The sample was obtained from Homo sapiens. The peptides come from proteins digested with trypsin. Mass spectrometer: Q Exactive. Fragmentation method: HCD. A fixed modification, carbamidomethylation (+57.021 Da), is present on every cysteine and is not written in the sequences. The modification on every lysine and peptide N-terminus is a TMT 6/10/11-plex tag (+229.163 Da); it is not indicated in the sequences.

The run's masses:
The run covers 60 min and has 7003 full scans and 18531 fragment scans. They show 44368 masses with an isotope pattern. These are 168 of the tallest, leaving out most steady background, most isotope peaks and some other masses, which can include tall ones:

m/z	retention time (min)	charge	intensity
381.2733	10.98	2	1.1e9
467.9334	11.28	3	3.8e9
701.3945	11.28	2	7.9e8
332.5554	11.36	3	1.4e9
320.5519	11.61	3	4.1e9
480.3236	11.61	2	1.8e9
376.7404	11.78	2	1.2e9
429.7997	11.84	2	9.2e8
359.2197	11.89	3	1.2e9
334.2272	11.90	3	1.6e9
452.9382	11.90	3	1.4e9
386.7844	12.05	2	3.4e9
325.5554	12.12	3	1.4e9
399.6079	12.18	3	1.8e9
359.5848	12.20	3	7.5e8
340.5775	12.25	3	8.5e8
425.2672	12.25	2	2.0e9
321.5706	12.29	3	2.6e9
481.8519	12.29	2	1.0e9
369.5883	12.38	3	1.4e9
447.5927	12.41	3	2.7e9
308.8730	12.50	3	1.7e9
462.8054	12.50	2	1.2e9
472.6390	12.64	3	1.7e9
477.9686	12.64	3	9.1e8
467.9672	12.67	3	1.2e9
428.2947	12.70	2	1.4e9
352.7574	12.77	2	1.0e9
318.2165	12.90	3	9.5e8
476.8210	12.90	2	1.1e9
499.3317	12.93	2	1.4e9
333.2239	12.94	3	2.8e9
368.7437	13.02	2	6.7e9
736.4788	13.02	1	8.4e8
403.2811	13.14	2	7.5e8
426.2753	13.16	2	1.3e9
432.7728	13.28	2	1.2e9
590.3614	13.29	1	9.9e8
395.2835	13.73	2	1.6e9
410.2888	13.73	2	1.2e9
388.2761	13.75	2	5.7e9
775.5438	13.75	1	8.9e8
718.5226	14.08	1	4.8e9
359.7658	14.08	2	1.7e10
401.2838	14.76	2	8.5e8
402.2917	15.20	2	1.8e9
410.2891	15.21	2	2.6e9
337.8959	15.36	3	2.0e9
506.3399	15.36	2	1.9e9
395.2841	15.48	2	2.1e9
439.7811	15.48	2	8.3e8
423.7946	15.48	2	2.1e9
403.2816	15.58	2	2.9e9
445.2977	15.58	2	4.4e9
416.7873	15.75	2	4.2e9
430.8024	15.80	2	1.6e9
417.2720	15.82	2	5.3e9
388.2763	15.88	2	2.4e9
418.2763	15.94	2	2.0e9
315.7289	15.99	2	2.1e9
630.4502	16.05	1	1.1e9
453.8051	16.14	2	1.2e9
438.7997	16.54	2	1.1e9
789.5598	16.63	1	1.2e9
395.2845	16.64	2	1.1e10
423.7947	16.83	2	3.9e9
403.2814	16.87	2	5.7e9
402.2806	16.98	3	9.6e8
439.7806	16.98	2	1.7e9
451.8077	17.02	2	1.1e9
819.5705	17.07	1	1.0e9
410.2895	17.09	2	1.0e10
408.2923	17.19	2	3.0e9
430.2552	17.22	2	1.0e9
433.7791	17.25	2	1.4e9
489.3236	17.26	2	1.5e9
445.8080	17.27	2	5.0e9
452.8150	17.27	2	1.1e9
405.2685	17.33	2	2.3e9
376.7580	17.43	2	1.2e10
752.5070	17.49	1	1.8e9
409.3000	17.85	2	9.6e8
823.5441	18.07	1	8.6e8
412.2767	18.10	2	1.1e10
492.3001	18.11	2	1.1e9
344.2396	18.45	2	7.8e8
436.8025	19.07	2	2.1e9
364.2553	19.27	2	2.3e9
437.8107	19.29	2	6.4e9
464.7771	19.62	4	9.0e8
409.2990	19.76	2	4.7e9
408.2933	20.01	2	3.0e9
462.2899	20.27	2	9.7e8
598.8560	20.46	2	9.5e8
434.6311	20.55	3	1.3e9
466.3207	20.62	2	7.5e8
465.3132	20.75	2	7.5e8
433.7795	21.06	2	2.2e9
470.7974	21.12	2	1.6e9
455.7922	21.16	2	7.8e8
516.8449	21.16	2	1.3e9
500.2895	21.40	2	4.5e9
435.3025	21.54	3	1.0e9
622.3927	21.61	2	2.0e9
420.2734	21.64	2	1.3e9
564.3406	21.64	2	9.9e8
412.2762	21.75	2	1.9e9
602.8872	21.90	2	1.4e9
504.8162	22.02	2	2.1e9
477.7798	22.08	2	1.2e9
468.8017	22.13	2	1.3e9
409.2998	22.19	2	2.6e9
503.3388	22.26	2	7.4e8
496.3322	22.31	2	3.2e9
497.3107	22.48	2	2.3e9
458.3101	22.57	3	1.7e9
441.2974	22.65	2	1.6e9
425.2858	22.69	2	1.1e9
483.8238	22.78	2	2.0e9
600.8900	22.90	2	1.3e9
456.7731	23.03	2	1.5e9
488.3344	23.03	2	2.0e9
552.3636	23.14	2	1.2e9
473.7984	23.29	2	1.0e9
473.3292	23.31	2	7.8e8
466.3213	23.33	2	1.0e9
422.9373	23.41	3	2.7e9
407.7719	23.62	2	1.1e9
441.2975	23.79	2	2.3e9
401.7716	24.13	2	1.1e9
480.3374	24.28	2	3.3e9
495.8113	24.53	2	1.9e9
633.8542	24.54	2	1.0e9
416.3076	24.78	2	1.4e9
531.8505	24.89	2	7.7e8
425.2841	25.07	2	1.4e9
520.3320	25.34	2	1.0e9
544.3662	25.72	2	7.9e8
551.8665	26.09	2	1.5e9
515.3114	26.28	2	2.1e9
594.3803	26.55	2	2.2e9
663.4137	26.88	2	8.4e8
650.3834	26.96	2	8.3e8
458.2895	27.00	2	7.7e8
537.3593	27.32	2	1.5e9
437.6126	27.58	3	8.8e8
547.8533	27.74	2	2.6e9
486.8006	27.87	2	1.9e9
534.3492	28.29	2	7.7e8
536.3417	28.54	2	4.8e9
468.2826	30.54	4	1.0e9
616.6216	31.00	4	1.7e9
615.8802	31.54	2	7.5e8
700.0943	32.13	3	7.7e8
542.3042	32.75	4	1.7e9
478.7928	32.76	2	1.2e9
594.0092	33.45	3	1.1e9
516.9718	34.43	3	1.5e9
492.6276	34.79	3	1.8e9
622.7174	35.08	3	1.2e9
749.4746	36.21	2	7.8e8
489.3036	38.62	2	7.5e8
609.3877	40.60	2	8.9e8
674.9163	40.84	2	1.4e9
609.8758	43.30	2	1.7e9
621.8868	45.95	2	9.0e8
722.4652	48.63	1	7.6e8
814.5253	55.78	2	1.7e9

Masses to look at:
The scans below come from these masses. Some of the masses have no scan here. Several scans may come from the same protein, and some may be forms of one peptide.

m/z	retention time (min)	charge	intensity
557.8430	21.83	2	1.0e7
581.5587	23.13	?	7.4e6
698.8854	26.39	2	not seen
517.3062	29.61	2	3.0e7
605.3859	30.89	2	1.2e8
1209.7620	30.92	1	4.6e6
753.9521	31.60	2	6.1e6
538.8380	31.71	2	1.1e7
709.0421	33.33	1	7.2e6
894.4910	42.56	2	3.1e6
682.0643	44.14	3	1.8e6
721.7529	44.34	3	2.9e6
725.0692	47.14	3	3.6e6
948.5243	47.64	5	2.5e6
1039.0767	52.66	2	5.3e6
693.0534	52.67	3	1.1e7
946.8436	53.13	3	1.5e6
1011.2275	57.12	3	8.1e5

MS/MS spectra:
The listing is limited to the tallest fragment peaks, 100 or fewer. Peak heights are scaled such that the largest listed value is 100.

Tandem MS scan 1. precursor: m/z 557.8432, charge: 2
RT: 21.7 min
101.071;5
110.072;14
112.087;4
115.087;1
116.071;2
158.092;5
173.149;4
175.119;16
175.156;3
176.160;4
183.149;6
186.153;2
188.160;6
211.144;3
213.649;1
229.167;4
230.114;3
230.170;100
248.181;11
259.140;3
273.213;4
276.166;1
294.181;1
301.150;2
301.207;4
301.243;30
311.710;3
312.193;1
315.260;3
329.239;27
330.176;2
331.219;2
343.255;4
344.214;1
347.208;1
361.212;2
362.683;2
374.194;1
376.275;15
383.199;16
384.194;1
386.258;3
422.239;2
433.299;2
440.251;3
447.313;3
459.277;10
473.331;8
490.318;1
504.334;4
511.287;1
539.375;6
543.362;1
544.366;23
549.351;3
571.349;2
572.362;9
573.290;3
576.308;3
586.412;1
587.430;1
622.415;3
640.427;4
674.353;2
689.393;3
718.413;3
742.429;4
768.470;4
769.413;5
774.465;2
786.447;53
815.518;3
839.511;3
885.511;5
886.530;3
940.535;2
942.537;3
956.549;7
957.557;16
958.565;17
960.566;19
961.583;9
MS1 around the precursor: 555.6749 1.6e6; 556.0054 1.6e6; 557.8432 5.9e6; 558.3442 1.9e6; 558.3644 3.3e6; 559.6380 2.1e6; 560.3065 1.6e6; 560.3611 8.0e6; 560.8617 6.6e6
Peak annotations: {"tag ion": 230.170, "y7": 786.447, "a1": 301.243, "b1": 329.239, "y1": 175.119, "b3": 539.375, "y1-17": 158.092, "y7-17": 769.413, "immonium Q": 101.071, "b4": 640.427, "immonium R-17": 112.087, "y5": 576.308, "y2-17": 259.140, "int(PLTQ)": 440.251, "y6": 689.393, "b6": 839.511, "b4-18": 622.415, "int(TQA)": 301.150, "y3-17": 330.176, "int(PLTQA)": 511.287, "int(PLT-18)": 294.181, "int(PLT)": 312.193, "y3": 347.208, "y2": 276.166}
Peptide matches:
1. VPLTQATR (very high)
From: Protein transport protein Sec23A (SEC23A, Q15436)

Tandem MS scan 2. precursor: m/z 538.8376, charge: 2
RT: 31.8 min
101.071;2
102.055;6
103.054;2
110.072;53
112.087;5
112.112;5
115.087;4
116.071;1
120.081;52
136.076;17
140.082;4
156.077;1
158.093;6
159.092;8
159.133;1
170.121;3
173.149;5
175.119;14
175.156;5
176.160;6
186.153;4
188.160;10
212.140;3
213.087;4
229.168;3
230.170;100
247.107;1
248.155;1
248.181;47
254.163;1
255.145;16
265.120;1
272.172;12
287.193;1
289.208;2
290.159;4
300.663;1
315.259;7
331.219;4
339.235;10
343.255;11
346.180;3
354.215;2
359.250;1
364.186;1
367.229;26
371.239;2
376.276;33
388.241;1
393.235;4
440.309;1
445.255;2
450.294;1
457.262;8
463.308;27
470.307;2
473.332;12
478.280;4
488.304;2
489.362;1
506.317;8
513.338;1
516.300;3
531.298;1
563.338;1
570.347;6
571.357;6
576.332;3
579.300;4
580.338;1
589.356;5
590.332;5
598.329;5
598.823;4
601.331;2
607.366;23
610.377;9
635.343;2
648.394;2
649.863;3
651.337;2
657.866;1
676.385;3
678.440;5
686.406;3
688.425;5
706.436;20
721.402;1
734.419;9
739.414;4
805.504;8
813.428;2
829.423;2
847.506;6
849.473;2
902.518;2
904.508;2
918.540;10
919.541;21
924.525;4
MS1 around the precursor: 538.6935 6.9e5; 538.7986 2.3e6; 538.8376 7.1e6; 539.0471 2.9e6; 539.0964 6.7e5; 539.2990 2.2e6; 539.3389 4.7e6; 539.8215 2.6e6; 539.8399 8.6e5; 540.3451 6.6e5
Peak annotations: {"tag ion": 230.170, "b3": 607.366, "b4": 706.436, "immonium Y": 136.076, "y2-17": 255.145, "y1": 175.119, "y2": 272.172, "b1": 343.255, "y6": 734.419, "b5": 805.504, "b2": 506.317, "a1": 315.259, "y1-17": 158.093, "y5": 571.357, "b3-18": 589.356, "b4-18": 688.425, "immonium R-17": 112.087, "a4": 678.440, "b2-18": 488.304, "y4": 470.307, "y3-17": 354.215, "y3": 371.239, "y2-18": 254.163, "int(YTV)": 364.186}
Peptide matches:
1. LYTVVPR (very high)
From: Isoleucine--tRNA ligase, cytoplasmic (IARS1, P41252)

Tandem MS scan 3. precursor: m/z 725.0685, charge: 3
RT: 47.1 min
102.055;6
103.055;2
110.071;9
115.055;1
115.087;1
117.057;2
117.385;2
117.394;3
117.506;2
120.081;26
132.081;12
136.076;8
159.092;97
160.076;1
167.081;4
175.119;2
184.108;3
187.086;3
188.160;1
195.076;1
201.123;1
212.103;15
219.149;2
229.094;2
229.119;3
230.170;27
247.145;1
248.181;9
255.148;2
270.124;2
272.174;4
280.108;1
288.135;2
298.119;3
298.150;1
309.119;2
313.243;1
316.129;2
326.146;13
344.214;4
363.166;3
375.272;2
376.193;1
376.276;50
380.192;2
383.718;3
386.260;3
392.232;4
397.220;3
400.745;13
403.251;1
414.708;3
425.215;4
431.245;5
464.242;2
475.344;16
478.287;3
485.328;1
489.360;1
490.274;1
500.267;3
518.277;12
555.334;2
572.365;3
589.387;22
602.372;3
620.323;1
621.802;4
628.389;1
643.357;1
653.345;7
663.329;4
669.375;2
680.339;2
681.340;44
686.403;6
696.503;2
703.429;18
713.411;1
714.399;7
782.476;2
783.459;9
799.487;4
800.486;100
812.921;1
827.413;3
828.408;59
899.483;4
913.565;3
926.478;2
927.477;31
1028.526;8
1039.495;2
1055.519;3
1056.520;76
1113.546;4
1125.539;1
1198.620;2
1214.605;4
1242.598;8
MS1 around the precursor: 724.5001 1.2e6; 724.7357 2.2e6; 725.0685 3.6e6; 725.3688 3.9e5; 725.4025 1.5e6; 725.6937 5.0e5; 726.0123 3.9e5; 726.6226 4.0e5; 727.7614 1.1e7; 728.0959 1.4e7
Peak annotations: none made
Peptide matches: no reliable match

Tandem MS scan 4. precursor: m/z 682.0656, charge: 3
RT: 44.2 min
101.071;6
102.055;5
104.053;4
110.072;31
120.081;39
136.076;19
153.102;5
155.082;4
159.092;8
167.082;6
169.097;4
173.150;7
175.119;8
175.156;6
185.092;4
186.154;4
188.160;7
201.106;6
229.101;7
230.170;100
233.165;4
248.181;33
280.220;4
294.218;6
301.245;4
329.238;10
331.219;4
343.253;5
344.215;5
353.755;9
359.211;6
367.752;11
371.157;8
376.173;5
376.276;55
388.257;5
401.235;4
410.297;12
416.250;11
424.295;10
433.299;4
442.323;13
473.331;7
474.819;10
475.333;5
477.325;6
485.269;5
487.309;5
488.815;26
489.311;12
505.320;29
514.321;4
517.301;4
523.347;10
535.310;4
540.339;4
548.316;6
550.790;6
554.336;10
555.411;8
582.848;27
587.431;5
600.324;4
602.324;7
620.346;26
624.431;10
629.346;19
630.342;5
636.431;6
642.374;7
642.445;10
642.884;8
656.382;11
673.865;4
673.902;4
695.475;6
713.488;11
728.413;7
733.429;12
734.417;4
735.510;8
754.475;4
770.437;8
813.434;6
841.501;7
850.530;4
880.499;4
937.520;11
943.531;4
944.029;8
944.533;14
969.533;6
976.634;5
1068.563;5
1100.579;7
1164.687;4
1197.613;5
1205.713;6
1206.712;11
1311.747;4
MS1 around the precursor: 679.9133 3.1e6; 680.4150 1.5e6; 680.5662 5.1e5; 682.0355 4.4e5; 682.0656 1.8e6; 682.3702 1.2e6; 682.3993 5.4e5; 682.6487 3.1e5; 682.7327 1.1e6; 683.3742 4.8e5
Peak annotations: {"tag ion": 230.170, "y1": 376.276, "immonium F": 120.081, "y2": 505.320, "b6^2+": 582.848, "y3": 620.346, "b4^2+": 488.815, "y4": 733.429, "y6": 937.520, "b2^2+": 367.752, "b7^2+": 656.382, "b3^2+": 424.295, "b5^2+": 554.336, "b9^2+": 770.437, "b1^2+": 294.218, "b1": 587.431, "immonium E": 102.055, "y2-18": 487.309, "b4": 976.634, "y7": 1068.563, "y8": 1197.613, "b6": 1164.687, "y5": 880.499, "immonium M": 104.053, "b7": 1311.747}
Peptide matches:
1. KFIEMGFIDEK (very high)
From: Prolyl endopeptidase FAP (FAP, Q12884)
Probably mixed in: NGLDVLFK, charge 2, m/z 682.42; its peaks: b2 401.235, b3 514.321, y2 523.347, b4 629.346, y3 636.431, b5 728.413, b6 841.501, y5 850.530

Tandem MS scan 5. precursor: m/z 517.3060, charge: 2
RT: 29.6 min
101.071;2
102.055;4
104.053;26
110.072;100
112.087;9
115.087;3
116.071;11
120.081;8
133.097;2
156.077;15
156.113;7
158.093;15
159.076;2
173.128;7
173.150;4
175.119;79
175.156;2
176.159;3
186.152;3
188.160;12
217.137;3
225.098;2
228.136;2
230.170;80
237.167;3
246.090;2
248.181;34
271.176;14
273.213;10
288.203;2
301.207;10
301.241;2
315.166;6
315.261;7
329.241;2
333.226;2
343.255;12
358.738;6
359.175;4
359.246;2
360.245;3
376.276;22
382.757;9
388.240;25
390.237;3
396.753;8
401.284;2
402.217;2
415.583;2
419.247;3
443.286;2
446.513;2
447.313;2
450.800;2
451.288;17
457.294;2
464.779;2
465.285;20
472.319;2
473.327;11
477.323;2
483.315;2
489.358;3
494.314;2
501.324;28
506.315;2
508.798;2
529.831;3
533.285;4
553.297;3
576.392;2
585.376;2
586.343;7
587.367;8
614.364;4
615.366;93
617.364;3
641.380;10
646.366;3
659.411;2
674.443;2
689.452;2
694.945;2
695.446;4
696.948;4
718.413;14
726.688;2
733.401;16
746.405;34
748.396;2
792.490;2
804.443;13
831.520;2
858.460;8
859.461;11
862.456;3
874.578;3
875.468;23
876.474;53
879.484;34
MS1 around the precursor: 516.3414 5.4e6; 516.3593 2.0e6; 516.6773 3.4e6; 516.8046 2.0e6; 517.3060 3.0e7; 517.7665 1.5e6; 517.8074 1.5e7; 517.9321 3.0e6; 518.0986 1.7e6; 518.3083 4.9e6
Peak annotations: {"b4": 615.366, "tag ion": 230.170, "y1": 175.119, "b5": 746.405, "b3": 501.324, "immonium M": 104.053, "b2": 388.240, "y6": 733.401, "y1-17": 158.093, "y2-17": 271.176, "a5": 718.413, "a3": 473.327, "a1": 273.213, "b1": 301.207, "immonium R-17": 112.087, "int(SIN)": 315.166, "int(INM)": 359.175, "y4": 533.285, "y3": 419.247, "a2": 360.245, "y5": 646.366, "y3-17": 402.217, "b3-18": 483.315, "parent-17^2+": 508.798, "y2": 288.203}
Peptide matches:
1. ASINMLR (very high)
From: Large ribosomal subunit protein uL30 (RPL7, P18124)

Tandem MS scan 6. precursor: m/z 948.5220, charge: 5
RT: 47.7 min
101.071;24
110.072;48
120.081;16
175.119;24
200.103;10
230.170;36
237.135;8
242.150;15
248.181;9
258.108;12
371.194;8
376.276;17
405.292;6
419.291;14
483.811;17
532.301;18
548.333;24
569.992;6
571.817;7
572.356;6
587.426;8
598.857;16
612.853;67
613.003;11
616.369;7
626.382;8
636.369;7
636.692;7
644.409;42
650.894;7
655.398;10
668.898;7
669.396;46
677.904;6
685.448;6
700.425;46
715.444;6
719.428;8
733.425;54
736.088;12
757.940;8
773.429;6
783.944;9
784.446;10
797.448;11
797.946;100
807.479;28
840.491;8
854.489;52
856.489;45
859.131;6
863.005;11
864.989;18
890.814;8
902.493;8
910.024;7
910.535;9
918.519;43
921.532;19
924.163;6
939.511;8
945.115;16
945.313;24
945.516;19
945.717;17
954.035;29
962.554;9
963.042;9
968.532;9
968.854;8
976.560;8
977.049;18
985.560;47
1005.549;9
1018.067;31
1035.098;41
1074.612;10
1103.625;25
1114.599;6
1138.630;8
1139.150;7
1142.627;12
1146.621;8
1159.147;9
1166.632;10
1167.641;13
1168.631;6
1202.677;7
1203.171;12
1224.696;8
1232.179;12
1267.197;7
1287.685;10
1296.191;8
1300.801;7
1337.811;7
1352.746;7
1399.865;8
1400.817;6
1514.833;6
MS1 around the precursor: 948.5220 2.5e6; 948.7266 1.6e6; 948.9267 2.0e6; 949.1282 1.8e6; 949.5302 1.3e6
Peak annotations: {"b9^2+": 797.946, "b6^2+": 612.853, "b8^2+": 733.425, "b10^2+": 854.489, "immonium H": 110.072, "y16^2+": 985.560, "b7^2+": 669.396, "y11^2+": 700.425, "y8": 856.489, "b11^2+": 918.519, "y6": 644.409, "y17^2+": 1035.098, "tag ion": 230.170, "b13^2+": 1018.067, "b12^2+": 954.035, "y13^2+": 807.479, "y18^2+": 1103.625, "b5^2+": 548.333, "parent-17^5+ M+1": 945.313, "y1": 175.119, "immonium Q": 101.071, "b12-17^2+": 945.516, "y15^2+": 921.532, "y16-17^2+": 977.049, "y14^2+": 864.989, "b9^3+": 532.301, "b4^2+": 483.811, "parent-17^5+": 945.115, "int(IQ)": 242.150, "b3^2+": 419.291, "y20^2+": 1232.179, "y18^3+": 736.088, "b16^2+": 1203.171, "int(QE)": 258.108, "b14^2+": 1074.612, "int(QA)": 200.103, "y21-17^2+": 1287.685, "y24^3+": 968.532, "y19-17^2+": 1159.147, "int(EIQ)": 371.194, "b18^3+": 890.814, "y16-18^2+": 976.560, "y12^2+": 757.940, "b6": 1224.696, "int(HV)": 237.135, "b15^2+": 1138.630, "b1": 587.426, "y10^2+": 650.894, "y22^2+": 1352.746, "b17^2+": 1267.197, "b10^3+": 569.992}
Peptide matches:
1. KLHEEEIQELQAQIQEQHVQIDVDVSKPDLTAALR (very high)
From: Vimentin (VIM, P08670)

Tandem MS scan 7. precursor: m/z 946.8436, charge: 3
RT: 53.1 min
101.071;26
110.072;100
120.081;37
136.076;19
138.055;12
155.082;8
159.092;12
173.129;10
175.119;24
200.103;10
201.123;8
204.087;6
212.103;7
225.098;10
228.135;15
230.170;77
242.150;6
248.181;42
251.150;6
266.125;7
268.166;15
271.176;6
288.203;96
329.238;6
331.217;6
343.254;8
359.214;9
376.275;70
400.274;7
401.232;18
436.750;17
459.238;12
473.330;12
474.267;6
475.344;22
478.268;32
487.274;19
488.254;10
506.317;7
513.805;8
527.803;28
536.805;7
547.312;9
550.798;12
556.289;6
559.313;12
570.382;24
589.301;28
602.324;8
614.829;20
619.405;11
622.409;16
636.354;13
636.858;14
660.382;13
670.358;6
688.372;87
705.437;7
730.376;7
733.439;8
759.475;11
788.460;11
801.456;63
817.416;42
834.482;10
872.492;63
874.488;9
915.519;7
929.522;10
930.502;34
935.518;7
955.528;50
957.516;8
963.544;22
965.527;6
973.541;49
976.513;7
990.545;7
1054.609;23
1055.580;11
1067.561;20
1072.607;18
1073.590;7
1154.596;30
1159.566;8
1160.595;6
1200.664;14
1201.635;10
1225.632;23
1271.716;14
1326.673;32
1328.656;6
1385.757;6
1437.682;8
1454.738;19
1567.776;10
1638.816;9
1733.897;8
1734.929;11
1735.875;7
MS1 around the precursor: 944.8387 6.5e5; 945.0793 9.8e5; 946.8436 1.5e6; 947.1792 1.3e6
Peak annotations: {"immonium H": 110.072, "y2": 288.203, "b4": 688.372, "tag ion": 230.170, "b6": 872.492, "b5": 801.456, "b7-18": 955.528, "b7": 973.541, "y7": 817.416, "y8": 930.502, "y12": 1326.673, "y10": 1154.596, "b3": 589.301, "immonium Q": 101.071, "y1": 175.119, "y11": 1225.632, "b8-18": 1054.609, "y9": 1067.561, "y13": 1454.738, "b8": 1072.607, "int(VQ)": 228.135, "b9": 1200.664, "b10": 1271.716, "a4": 660.382, "b2": 488.254, "int(TV-28)": 173.129, "int(QA)": 200.103, "int(SH)": 225.098, "b1": 359.214, "y5": 602.324, "int(TV)": 201.123, "y6": 730.376, "int(LQ)": 242.150, "y2-17": 271.176, "int(HL)": 251.150, "a1": 331.217, "y4": 474.267, "b4-18": 670.358}
Peptide matches:
1. EETVLATVQALQTASHLSQQADLR (very high)
From: Dolichyl-diphosphooligosaccharide--protein glycosyltransferase subunit 2 (RPN2, P04844)

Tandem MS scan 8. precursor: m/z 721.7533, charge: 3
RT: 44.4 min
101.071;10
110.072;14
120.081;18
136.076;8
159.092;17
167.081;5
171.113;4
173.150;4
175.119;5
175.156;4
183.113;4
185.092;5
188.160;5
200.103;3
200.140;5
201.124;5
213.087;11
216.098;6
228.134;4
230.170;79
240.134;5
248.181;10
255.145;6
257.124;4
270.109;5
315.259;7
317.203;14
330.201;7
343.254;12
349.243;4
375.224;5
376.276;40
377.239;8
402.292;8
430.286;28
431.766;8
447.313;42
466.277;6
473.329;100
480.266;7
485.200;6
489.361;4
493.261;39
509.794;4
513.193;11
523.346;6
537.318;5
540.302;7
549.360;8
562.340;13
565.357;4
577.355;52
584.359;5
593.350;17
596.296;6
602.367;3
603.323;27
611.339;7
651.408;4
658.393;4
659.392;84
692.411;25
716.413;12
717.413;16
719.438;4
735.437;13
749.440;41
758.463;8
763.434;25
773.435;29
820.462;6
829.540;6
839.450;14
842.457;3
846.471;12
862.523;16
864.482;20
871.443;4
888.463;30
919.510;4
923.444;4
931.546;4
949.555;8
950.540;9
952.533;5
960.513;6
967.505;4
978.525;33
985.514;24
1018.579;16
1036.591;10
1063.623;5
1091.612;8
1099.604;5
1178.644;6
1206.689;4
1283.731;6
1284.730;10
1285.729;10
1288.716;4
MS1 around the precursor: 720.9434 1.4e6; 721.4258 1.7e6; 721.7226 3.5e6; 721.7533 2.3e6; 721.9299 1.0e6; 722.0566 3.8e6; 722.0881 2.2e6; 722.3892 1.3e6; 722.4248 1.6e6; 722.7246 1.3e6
Peak annotations: {"y4": 659.392, "tag ion": 230.170, "y2": 447.313, "b5": 749.440, "y1": 376.276, "y2-17": 430.286, "b3": 593.350, "b6": 862.523, "b8-18": 1018.579, "y3": 562.340, "immonium Q": 101.071, "b8": 1036.591, "immonium Y": 136.076, "b7": 949.555, "y5": 758.463, "b2": 480.266, "y4^2+": 330.201, "int(GAQ)": 257.124, "b7-18": 931.546, "a3": 565.357, "b10": 1206.689}
Peptide matches:
1. YSIVGLSSLGAQVPDAK (very high)
From: Dolichyl-diphosphooligosaccharide--protein glycosyltransferase subunit 2 (RPN2, P04844)

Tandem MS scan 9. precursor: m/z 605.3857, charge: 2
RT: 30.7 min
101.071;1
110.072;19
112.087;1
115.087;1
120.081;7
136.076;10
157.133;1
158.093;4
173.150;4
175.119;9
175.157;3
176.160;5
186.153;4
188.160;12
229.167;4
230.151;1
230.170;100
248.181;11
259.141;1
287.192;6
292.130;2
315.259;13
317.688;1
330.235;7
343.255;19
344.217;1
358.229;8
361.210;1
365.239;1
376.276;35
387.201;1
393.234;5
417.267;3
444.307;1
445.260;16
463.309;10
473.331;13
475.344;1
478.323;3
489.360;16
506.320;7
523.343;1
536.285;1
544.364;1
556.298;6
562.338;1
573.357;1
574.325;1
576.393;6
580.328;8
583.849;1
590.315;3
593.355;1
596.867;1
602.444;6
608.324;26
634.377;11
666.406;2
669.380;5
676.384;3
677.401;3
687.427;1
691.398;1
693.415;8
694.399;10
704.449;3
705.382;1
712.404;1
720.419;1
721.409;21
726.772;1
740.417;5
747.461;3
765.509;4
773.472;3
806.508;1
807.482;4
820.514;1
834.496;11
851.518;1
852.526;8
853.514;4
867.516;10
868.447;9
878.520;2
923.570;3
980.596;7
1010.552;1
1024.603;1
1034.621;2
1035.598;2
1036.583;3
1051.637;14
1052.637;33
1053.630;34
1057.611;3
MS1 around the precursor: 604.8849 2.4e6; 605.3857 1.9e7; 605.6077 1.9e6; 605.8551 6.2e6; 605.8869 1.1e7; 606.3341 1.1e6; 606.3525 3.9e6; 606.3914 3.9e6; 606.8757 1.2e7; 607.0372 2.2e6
Peak annotations: {"tag ion": 230.170, "y1": 376.276, "b4": 608.324, "b5": 721.409, "b3": 445.260, "y2": 489.360, "b6": 834.496, "immonium Y": 136.076, "b2": 358.229, "a4": 580.328, "a5": 693.415, "a2": 330.235, "b1": 287.192, "y3": 602.444, "y4": 765.509, "b4-18": 590.315, "y6": 923.570, "a3": 417.267, "parent-17^2+": 596.867}
Peptide matches:
1. GASYILK (very high)
From: Leukocyte elastase inhibitor (SERPINB1, P30740)

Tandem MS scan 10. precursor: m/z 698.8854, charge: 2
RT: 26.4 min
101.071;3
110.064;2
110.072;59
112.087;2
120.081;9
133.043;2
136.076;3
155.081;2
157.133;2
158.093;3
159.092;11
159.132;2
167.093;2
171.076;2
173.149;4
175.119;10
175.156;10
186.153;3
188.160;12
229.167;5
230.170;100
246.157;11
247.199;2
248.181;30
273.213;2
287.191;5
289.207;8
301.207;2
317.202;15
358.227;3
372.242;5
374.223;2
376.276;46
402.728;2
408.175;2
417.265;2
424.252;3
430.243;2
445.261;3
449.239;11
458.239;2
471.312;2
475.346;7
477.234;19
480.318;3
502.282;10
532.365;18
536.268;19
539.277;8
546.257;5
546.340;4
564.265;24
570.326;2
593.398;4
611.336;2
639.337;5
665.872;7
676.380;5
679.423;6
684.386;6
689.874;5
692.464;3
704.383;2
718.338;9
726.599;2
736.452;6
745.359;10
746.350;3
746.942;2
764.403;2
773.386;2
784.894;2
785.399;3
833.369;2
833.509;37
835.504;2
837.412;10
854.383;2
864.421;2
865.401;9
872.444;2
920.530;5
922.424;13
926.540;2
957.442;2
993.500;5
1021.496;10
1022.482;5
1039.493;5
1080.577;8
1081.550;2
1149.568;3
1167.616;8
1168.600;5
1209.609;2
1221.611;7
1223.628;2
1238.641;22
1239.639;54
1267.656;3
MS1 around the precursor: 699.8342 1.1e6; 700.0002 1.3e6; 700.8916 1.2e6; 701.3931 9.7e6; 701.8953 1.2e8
Peak annotations: {"tag ion": 230.170, "y1": 376.276, "y6": 833.509, "b3": 564.265, "a3": 536.268, "b2": 477.234, "y3": 532.365, "b1": 317.202, "b7": 922.424, "a2": 449.239, "a6": 837.412, "b8": 1021.496, "immonium F": 120.081, "b6": 865.401, "b5": 718.338, "a1": 289.207, "y8": 1080.577, "y2": 475.346, "y4": 679.423, "y5": 736.452, "y7": 920.530, "parent-18^2+": 689.874, "a8": 993.500, "b3-18": 546.257, "y6^2+": 417.265, "immonium C(cam)": 133.043, "int(PGFGV)": 458.239}
Peptide matches:
1. SCSPGFGVK (very high)
From: Tumor necrosis factor receptor superfamily member 5 (CD40, P25942)

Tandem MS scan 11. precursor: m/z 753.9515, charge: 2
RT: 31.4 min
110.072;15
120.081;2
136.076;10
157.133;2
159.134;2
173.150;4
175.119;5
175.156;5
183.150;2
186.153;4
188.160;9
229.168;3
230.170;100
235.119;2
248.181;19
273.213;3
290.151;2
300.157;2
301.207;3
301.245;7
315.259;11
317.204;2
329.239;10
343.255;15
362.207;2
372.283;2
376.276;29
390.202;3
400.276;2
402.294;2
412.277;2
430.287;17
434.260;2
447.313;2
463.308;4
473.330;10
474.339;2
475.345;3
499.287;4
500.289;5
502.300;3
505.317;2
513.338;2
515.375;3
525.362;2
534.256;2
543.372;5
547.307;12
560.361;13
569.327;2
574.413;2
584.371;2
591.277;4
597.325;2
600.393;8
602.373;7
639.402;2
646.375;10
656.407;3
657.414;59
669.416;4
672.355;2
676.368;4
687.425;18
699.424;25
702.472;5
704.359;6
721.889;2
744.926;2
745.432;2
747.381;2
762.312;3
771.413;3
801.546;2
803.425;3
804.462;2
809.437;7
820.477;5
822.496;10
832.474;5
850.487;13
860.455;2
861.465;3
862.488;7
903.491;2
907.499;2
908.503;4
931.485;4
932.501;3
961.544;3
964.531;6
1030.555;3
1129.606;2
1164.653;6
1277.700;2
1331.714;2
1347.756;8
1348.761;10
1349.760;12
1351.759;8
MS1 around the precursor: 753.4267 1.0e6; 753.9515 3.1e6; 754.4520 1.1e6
Peak annotations: {"tag ion": 230.170, "y4": 657.414, "y1": 376.276, "b5": 687.425, "b2": 430.287, "b1": 343.255, "b6": 850.487, "y3": 560.361, "a1": 315.259, "immonium Y": 136.076, "a6": 822.496, "b4": 600.393, "y7": 964.531, "y9": 1164.653, "b3": 543.372, "b6-18": 832.474, "y5": 820.477, "y2": 463.308, "b5-18": 669.416, "a3": 515.375, "parent-17^2+": 745.432, "b2-18": 412.277, "b3-18": 525.362, "a2": 402.294, "y4-18": 639.402}
Peptide matches:
1. ISIGSYPPSK (very high)
From: Prolyl endopeptidase FAP (FAP, Q12884)
Probably mixed in: CGSGIVGAVVK, charge 2, m/z 752.95; its peaks: y2 475.345, b3 534.256, y3 574.413, b4 591.277, y5 702.472, b5 704.359, y6 801.546, b6 803.425, b7 860.455, b8 931.485, b9 1030.555

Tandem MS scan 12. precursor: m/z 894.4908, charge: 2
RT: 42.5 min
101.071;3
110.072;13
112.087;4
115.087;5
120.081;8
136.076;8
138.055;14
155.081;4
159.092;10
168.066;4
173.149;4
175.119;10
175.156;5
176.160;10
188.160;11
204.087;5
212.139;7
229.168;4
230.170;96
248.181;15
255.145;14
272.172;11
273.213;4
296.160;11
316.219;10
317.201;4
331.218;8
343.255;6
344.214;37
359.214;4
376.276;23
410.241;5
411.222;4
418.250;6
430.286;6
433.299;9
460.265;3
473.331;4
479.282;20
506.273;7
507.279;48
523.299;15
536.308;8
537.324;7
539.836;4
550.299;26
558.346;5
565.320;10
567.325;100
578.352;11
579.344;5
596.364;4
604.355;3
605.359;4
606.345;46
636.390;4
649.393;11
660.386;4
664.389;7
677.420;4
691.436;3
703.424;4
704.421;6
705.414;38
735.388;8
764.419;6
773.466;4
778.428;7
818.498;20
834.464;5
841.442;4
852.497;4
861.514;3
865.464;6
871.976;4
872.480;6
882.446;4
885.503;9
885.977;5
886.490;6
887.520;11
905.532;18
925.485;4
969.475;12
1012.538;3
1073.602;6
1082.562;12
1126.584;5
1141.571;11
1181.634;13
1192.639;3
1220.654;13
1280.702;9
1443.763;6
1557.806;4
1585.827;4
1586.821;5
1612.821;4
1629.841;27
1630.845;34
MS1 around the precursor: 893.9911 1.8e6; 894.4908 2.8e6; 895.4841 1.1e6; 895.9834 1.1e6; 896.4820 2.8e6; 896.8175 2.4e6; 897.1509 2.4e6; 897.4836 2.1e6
Peak annotations: {"y5": 567.325, "tag ion": 230.170, "b2": 507.279, "b3": 606.345, "b4": 705.414, "b1": 344.214, "y5-17": 550.299, "a2": 479.282, "b5": 818.498, "b6": 905.532, "y2-17": 255.145, "b8": 1220.654, "y10": 1181.634, "y8": 969.475, "y9": 1082.562, "b6-18": 887.520, "int(PPT)": 296.160, "y2": 272.172, "a3": 578.352, "a1": 316.219, "y1": 175.119, "immonium W": 159.092, "y11": 1280.702, "immonium Y": 136.076, "y12": 1443.763, "b7-18": 1073.602, "a4": 677.420, "y7": 882.446, "immonium R-17": 112.087}
Peptide matches:
1. NYVVLSWEPPTPR selected as M+1 (high)
From: Myomesin-2 (MYOM2, P54296)

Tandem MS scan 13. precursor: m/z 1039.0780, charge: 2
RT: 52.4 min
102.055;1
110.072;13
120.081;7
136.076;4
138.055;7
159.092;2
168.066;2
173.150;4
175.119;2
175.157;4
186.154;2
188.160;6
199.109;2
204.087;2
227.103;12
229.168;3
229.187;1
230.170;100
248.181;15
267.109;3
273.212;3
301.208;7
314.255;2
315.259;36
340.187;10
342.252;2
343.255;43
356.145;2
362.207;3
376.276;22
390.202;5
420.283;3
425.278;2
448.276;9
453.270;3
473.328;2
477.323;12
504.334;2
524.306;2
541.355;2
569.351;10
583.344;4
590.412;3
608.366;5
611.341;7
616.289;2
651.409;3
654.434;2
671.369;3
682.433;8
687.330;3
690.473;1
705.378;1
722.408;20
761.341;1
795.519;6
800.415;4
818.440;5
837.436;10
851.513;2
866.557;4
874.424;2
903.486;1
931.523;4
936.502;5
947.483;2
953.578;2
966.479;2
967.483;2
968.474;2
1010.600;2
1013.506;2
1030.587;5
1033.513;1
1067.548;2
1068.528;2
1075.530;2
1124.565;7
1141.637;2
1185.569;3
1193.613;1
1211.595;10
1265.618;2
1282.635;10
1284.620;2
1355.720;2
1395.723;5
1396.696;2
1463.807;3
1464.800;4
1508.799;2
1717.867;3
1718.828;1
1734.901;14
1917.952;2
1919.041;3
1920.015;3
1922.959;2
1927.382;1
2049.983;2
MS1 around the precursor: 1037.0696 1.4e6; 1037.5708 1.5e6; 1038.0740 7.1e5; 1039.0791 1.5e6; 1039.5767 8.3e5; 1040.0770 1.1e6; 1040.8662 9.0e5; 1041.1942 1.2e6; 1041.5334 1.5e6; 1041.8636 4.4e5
Peak annotations: {"tag ion": 230.170, "b1": 343.255, "a1": 315.259, "y1": 376.276, "y4": 722.408, "y14": 1734.901, "y2": 477.323, "int(PE)": 227.103, "y9": 1211.595, "int(PEL)": 340.187, "y10": 1282.635, "b3": 569.351, "y5": 837.436, "b4": 682.433, "int(PELLAS)": 611.341, "y8": 1124.565, "b5": 795.519, "y6": 936.502, "y3": 608.366, "y11": 1395.723, "b6": 866.557, "y14-17": 1717.867, "int(PELL)": 453.270, "y7": 1067.548, "int(PE-28)": 199.109, "y12": 1508.799, "b8": 1010.600, "b7": 953.578, "int(PELLA)": 524.306, "y10-17": 1265.618, "a3": 541.355, "b9": 1141.637, "y4-17": 705.378, "immonium E": 102.055}
Peptide matches:
1. IPELLASGMVDNMTK (very high)
From: Leukocyte elastase inhibitor (SERPINB1, P30740)

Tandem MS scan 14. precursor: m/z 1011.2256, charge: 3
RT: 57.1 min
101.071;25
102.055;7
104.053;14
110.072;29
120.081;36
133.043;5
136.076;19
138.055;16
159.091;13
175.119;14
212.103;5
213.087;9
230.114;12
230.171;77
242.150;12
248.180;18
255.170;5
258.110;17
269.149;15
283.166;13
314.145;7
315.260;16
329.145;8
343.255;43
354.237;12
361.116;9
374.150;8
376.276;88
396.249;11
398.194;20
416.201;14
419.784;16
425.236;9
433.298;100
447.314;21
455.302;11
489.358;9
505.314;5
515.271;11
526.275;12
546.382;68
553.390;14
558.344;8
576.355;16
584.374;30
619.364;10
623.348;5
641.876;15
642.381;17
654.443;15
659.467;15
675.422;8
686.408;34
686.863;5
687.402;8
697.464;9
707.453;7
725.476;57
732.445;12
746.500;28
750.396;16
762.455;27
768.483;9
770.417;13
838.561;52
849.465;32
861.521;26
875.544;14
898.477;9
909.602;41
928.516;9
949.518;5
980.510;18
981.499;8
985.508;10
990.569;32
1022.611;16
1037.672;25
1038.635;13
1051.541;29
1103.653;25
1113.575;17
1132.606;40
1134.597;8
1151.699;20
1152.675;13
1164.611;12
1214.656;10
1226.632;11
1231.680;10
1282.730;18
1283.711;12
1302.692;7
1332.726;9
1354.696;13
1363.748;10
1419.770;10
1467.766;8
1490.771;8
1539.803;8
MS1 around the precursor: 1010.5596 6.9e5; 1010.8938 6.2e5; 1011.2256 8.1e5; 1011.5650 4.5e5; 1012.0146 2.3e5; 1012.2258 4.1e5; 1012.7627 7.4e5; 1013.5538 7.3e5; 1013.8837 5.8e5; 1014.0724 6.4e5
Peak annotations: {"y2": 433.298, "y1": 376.276, "tag ion": 230.171, "y3": 546.382, "b5": 725.476, "b6": 838.561, "b1": 343.255, "b7": 909.602, "y7": 990.569, "y5": 746.500, "y6": 861.521, "immonium Q": 101.071, "y8": 1103.653, "b9": 1151.699, "b10": 1282.730, "a1": 315.260, "b4": 654.443, "y4": 659.467, "immonium M": 104.053, "b3": 553.390, "int(QNM)": 374.150, "int(QEA)": 329.145, "immonium E": 102.055, "int(AQN)": 314.145}
Peptide matches:
1. LPLTALAQNMQEASTQLEDSLLGK selected as M+2 (very high)
From: Rho GTPase-activating protein 17 (ARHGAP17, Q68EM7)

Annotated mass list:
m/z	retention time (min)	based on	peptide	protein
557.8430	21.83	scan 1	VPLTQATR	SEC23A
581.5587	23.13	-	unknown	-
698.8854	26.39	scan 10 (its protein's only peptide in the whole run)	SCSPGFGVK	CD40 (rests on one peptide)
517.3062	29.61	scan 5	ASINMLR	RPL7
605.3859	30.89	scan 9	GASYILK	SERPINB1
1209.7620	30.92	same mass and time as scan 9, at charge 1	GASYILK	SERPINB1
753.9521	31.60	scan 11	ISIGSYPPSK	FAP
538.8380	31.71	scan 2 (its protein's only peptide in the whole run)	LYTVVPR	IARS1 (rests on one peptide)
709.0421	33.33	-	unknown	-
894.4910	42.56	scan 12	NYVVLSWEPPTPR selected as M+1	MYOM2
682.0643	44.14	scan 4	KFIEMGFIDEK	FAP
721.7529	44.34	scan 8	YSIVGLSSLGAQVPDAK	RPN2
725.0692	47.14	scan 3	unknown	-
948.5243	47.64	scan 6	KLHEEEIQELQAQIQEQHVQIDVDVSKPDLTAALR	VIM
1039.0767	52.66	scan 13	IPELLASGMVDNMTK	SERPINB1
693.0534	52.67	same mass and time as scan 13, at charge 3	IPELLASGMVDNMTK	SERPINB1
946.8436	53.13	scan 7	EETVLATVQALQTASHLSQQADLR	RPN2
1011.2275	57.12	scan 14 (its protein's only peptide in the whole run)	LPLTALAQNMQEASTQLEDSLLGK selected as M+2	ARHGAP17 (rests on one peptide)

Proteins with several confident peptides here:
- Scans 4 and 11: 2 peptides of Prolyl endopeptidase FAP (FAP, Q12884). These scans cover residues 427-436 and 606-616 of its 760 residues.
- Scans 7 and 8: 2 peptides of Dolichyl-diphosphooligosaccharide--protein glycosyltransferase subunit 2 (RPN2, P04844). These scans cover residues 53-69 and 155-178 of its 631 residues.
- Scans 9 and 13: 2 peptides of Leukocyte elastase inhibitor (SERPINB1, P30740). These scans cover residues 81-87 and 144-158 of its 379 residues.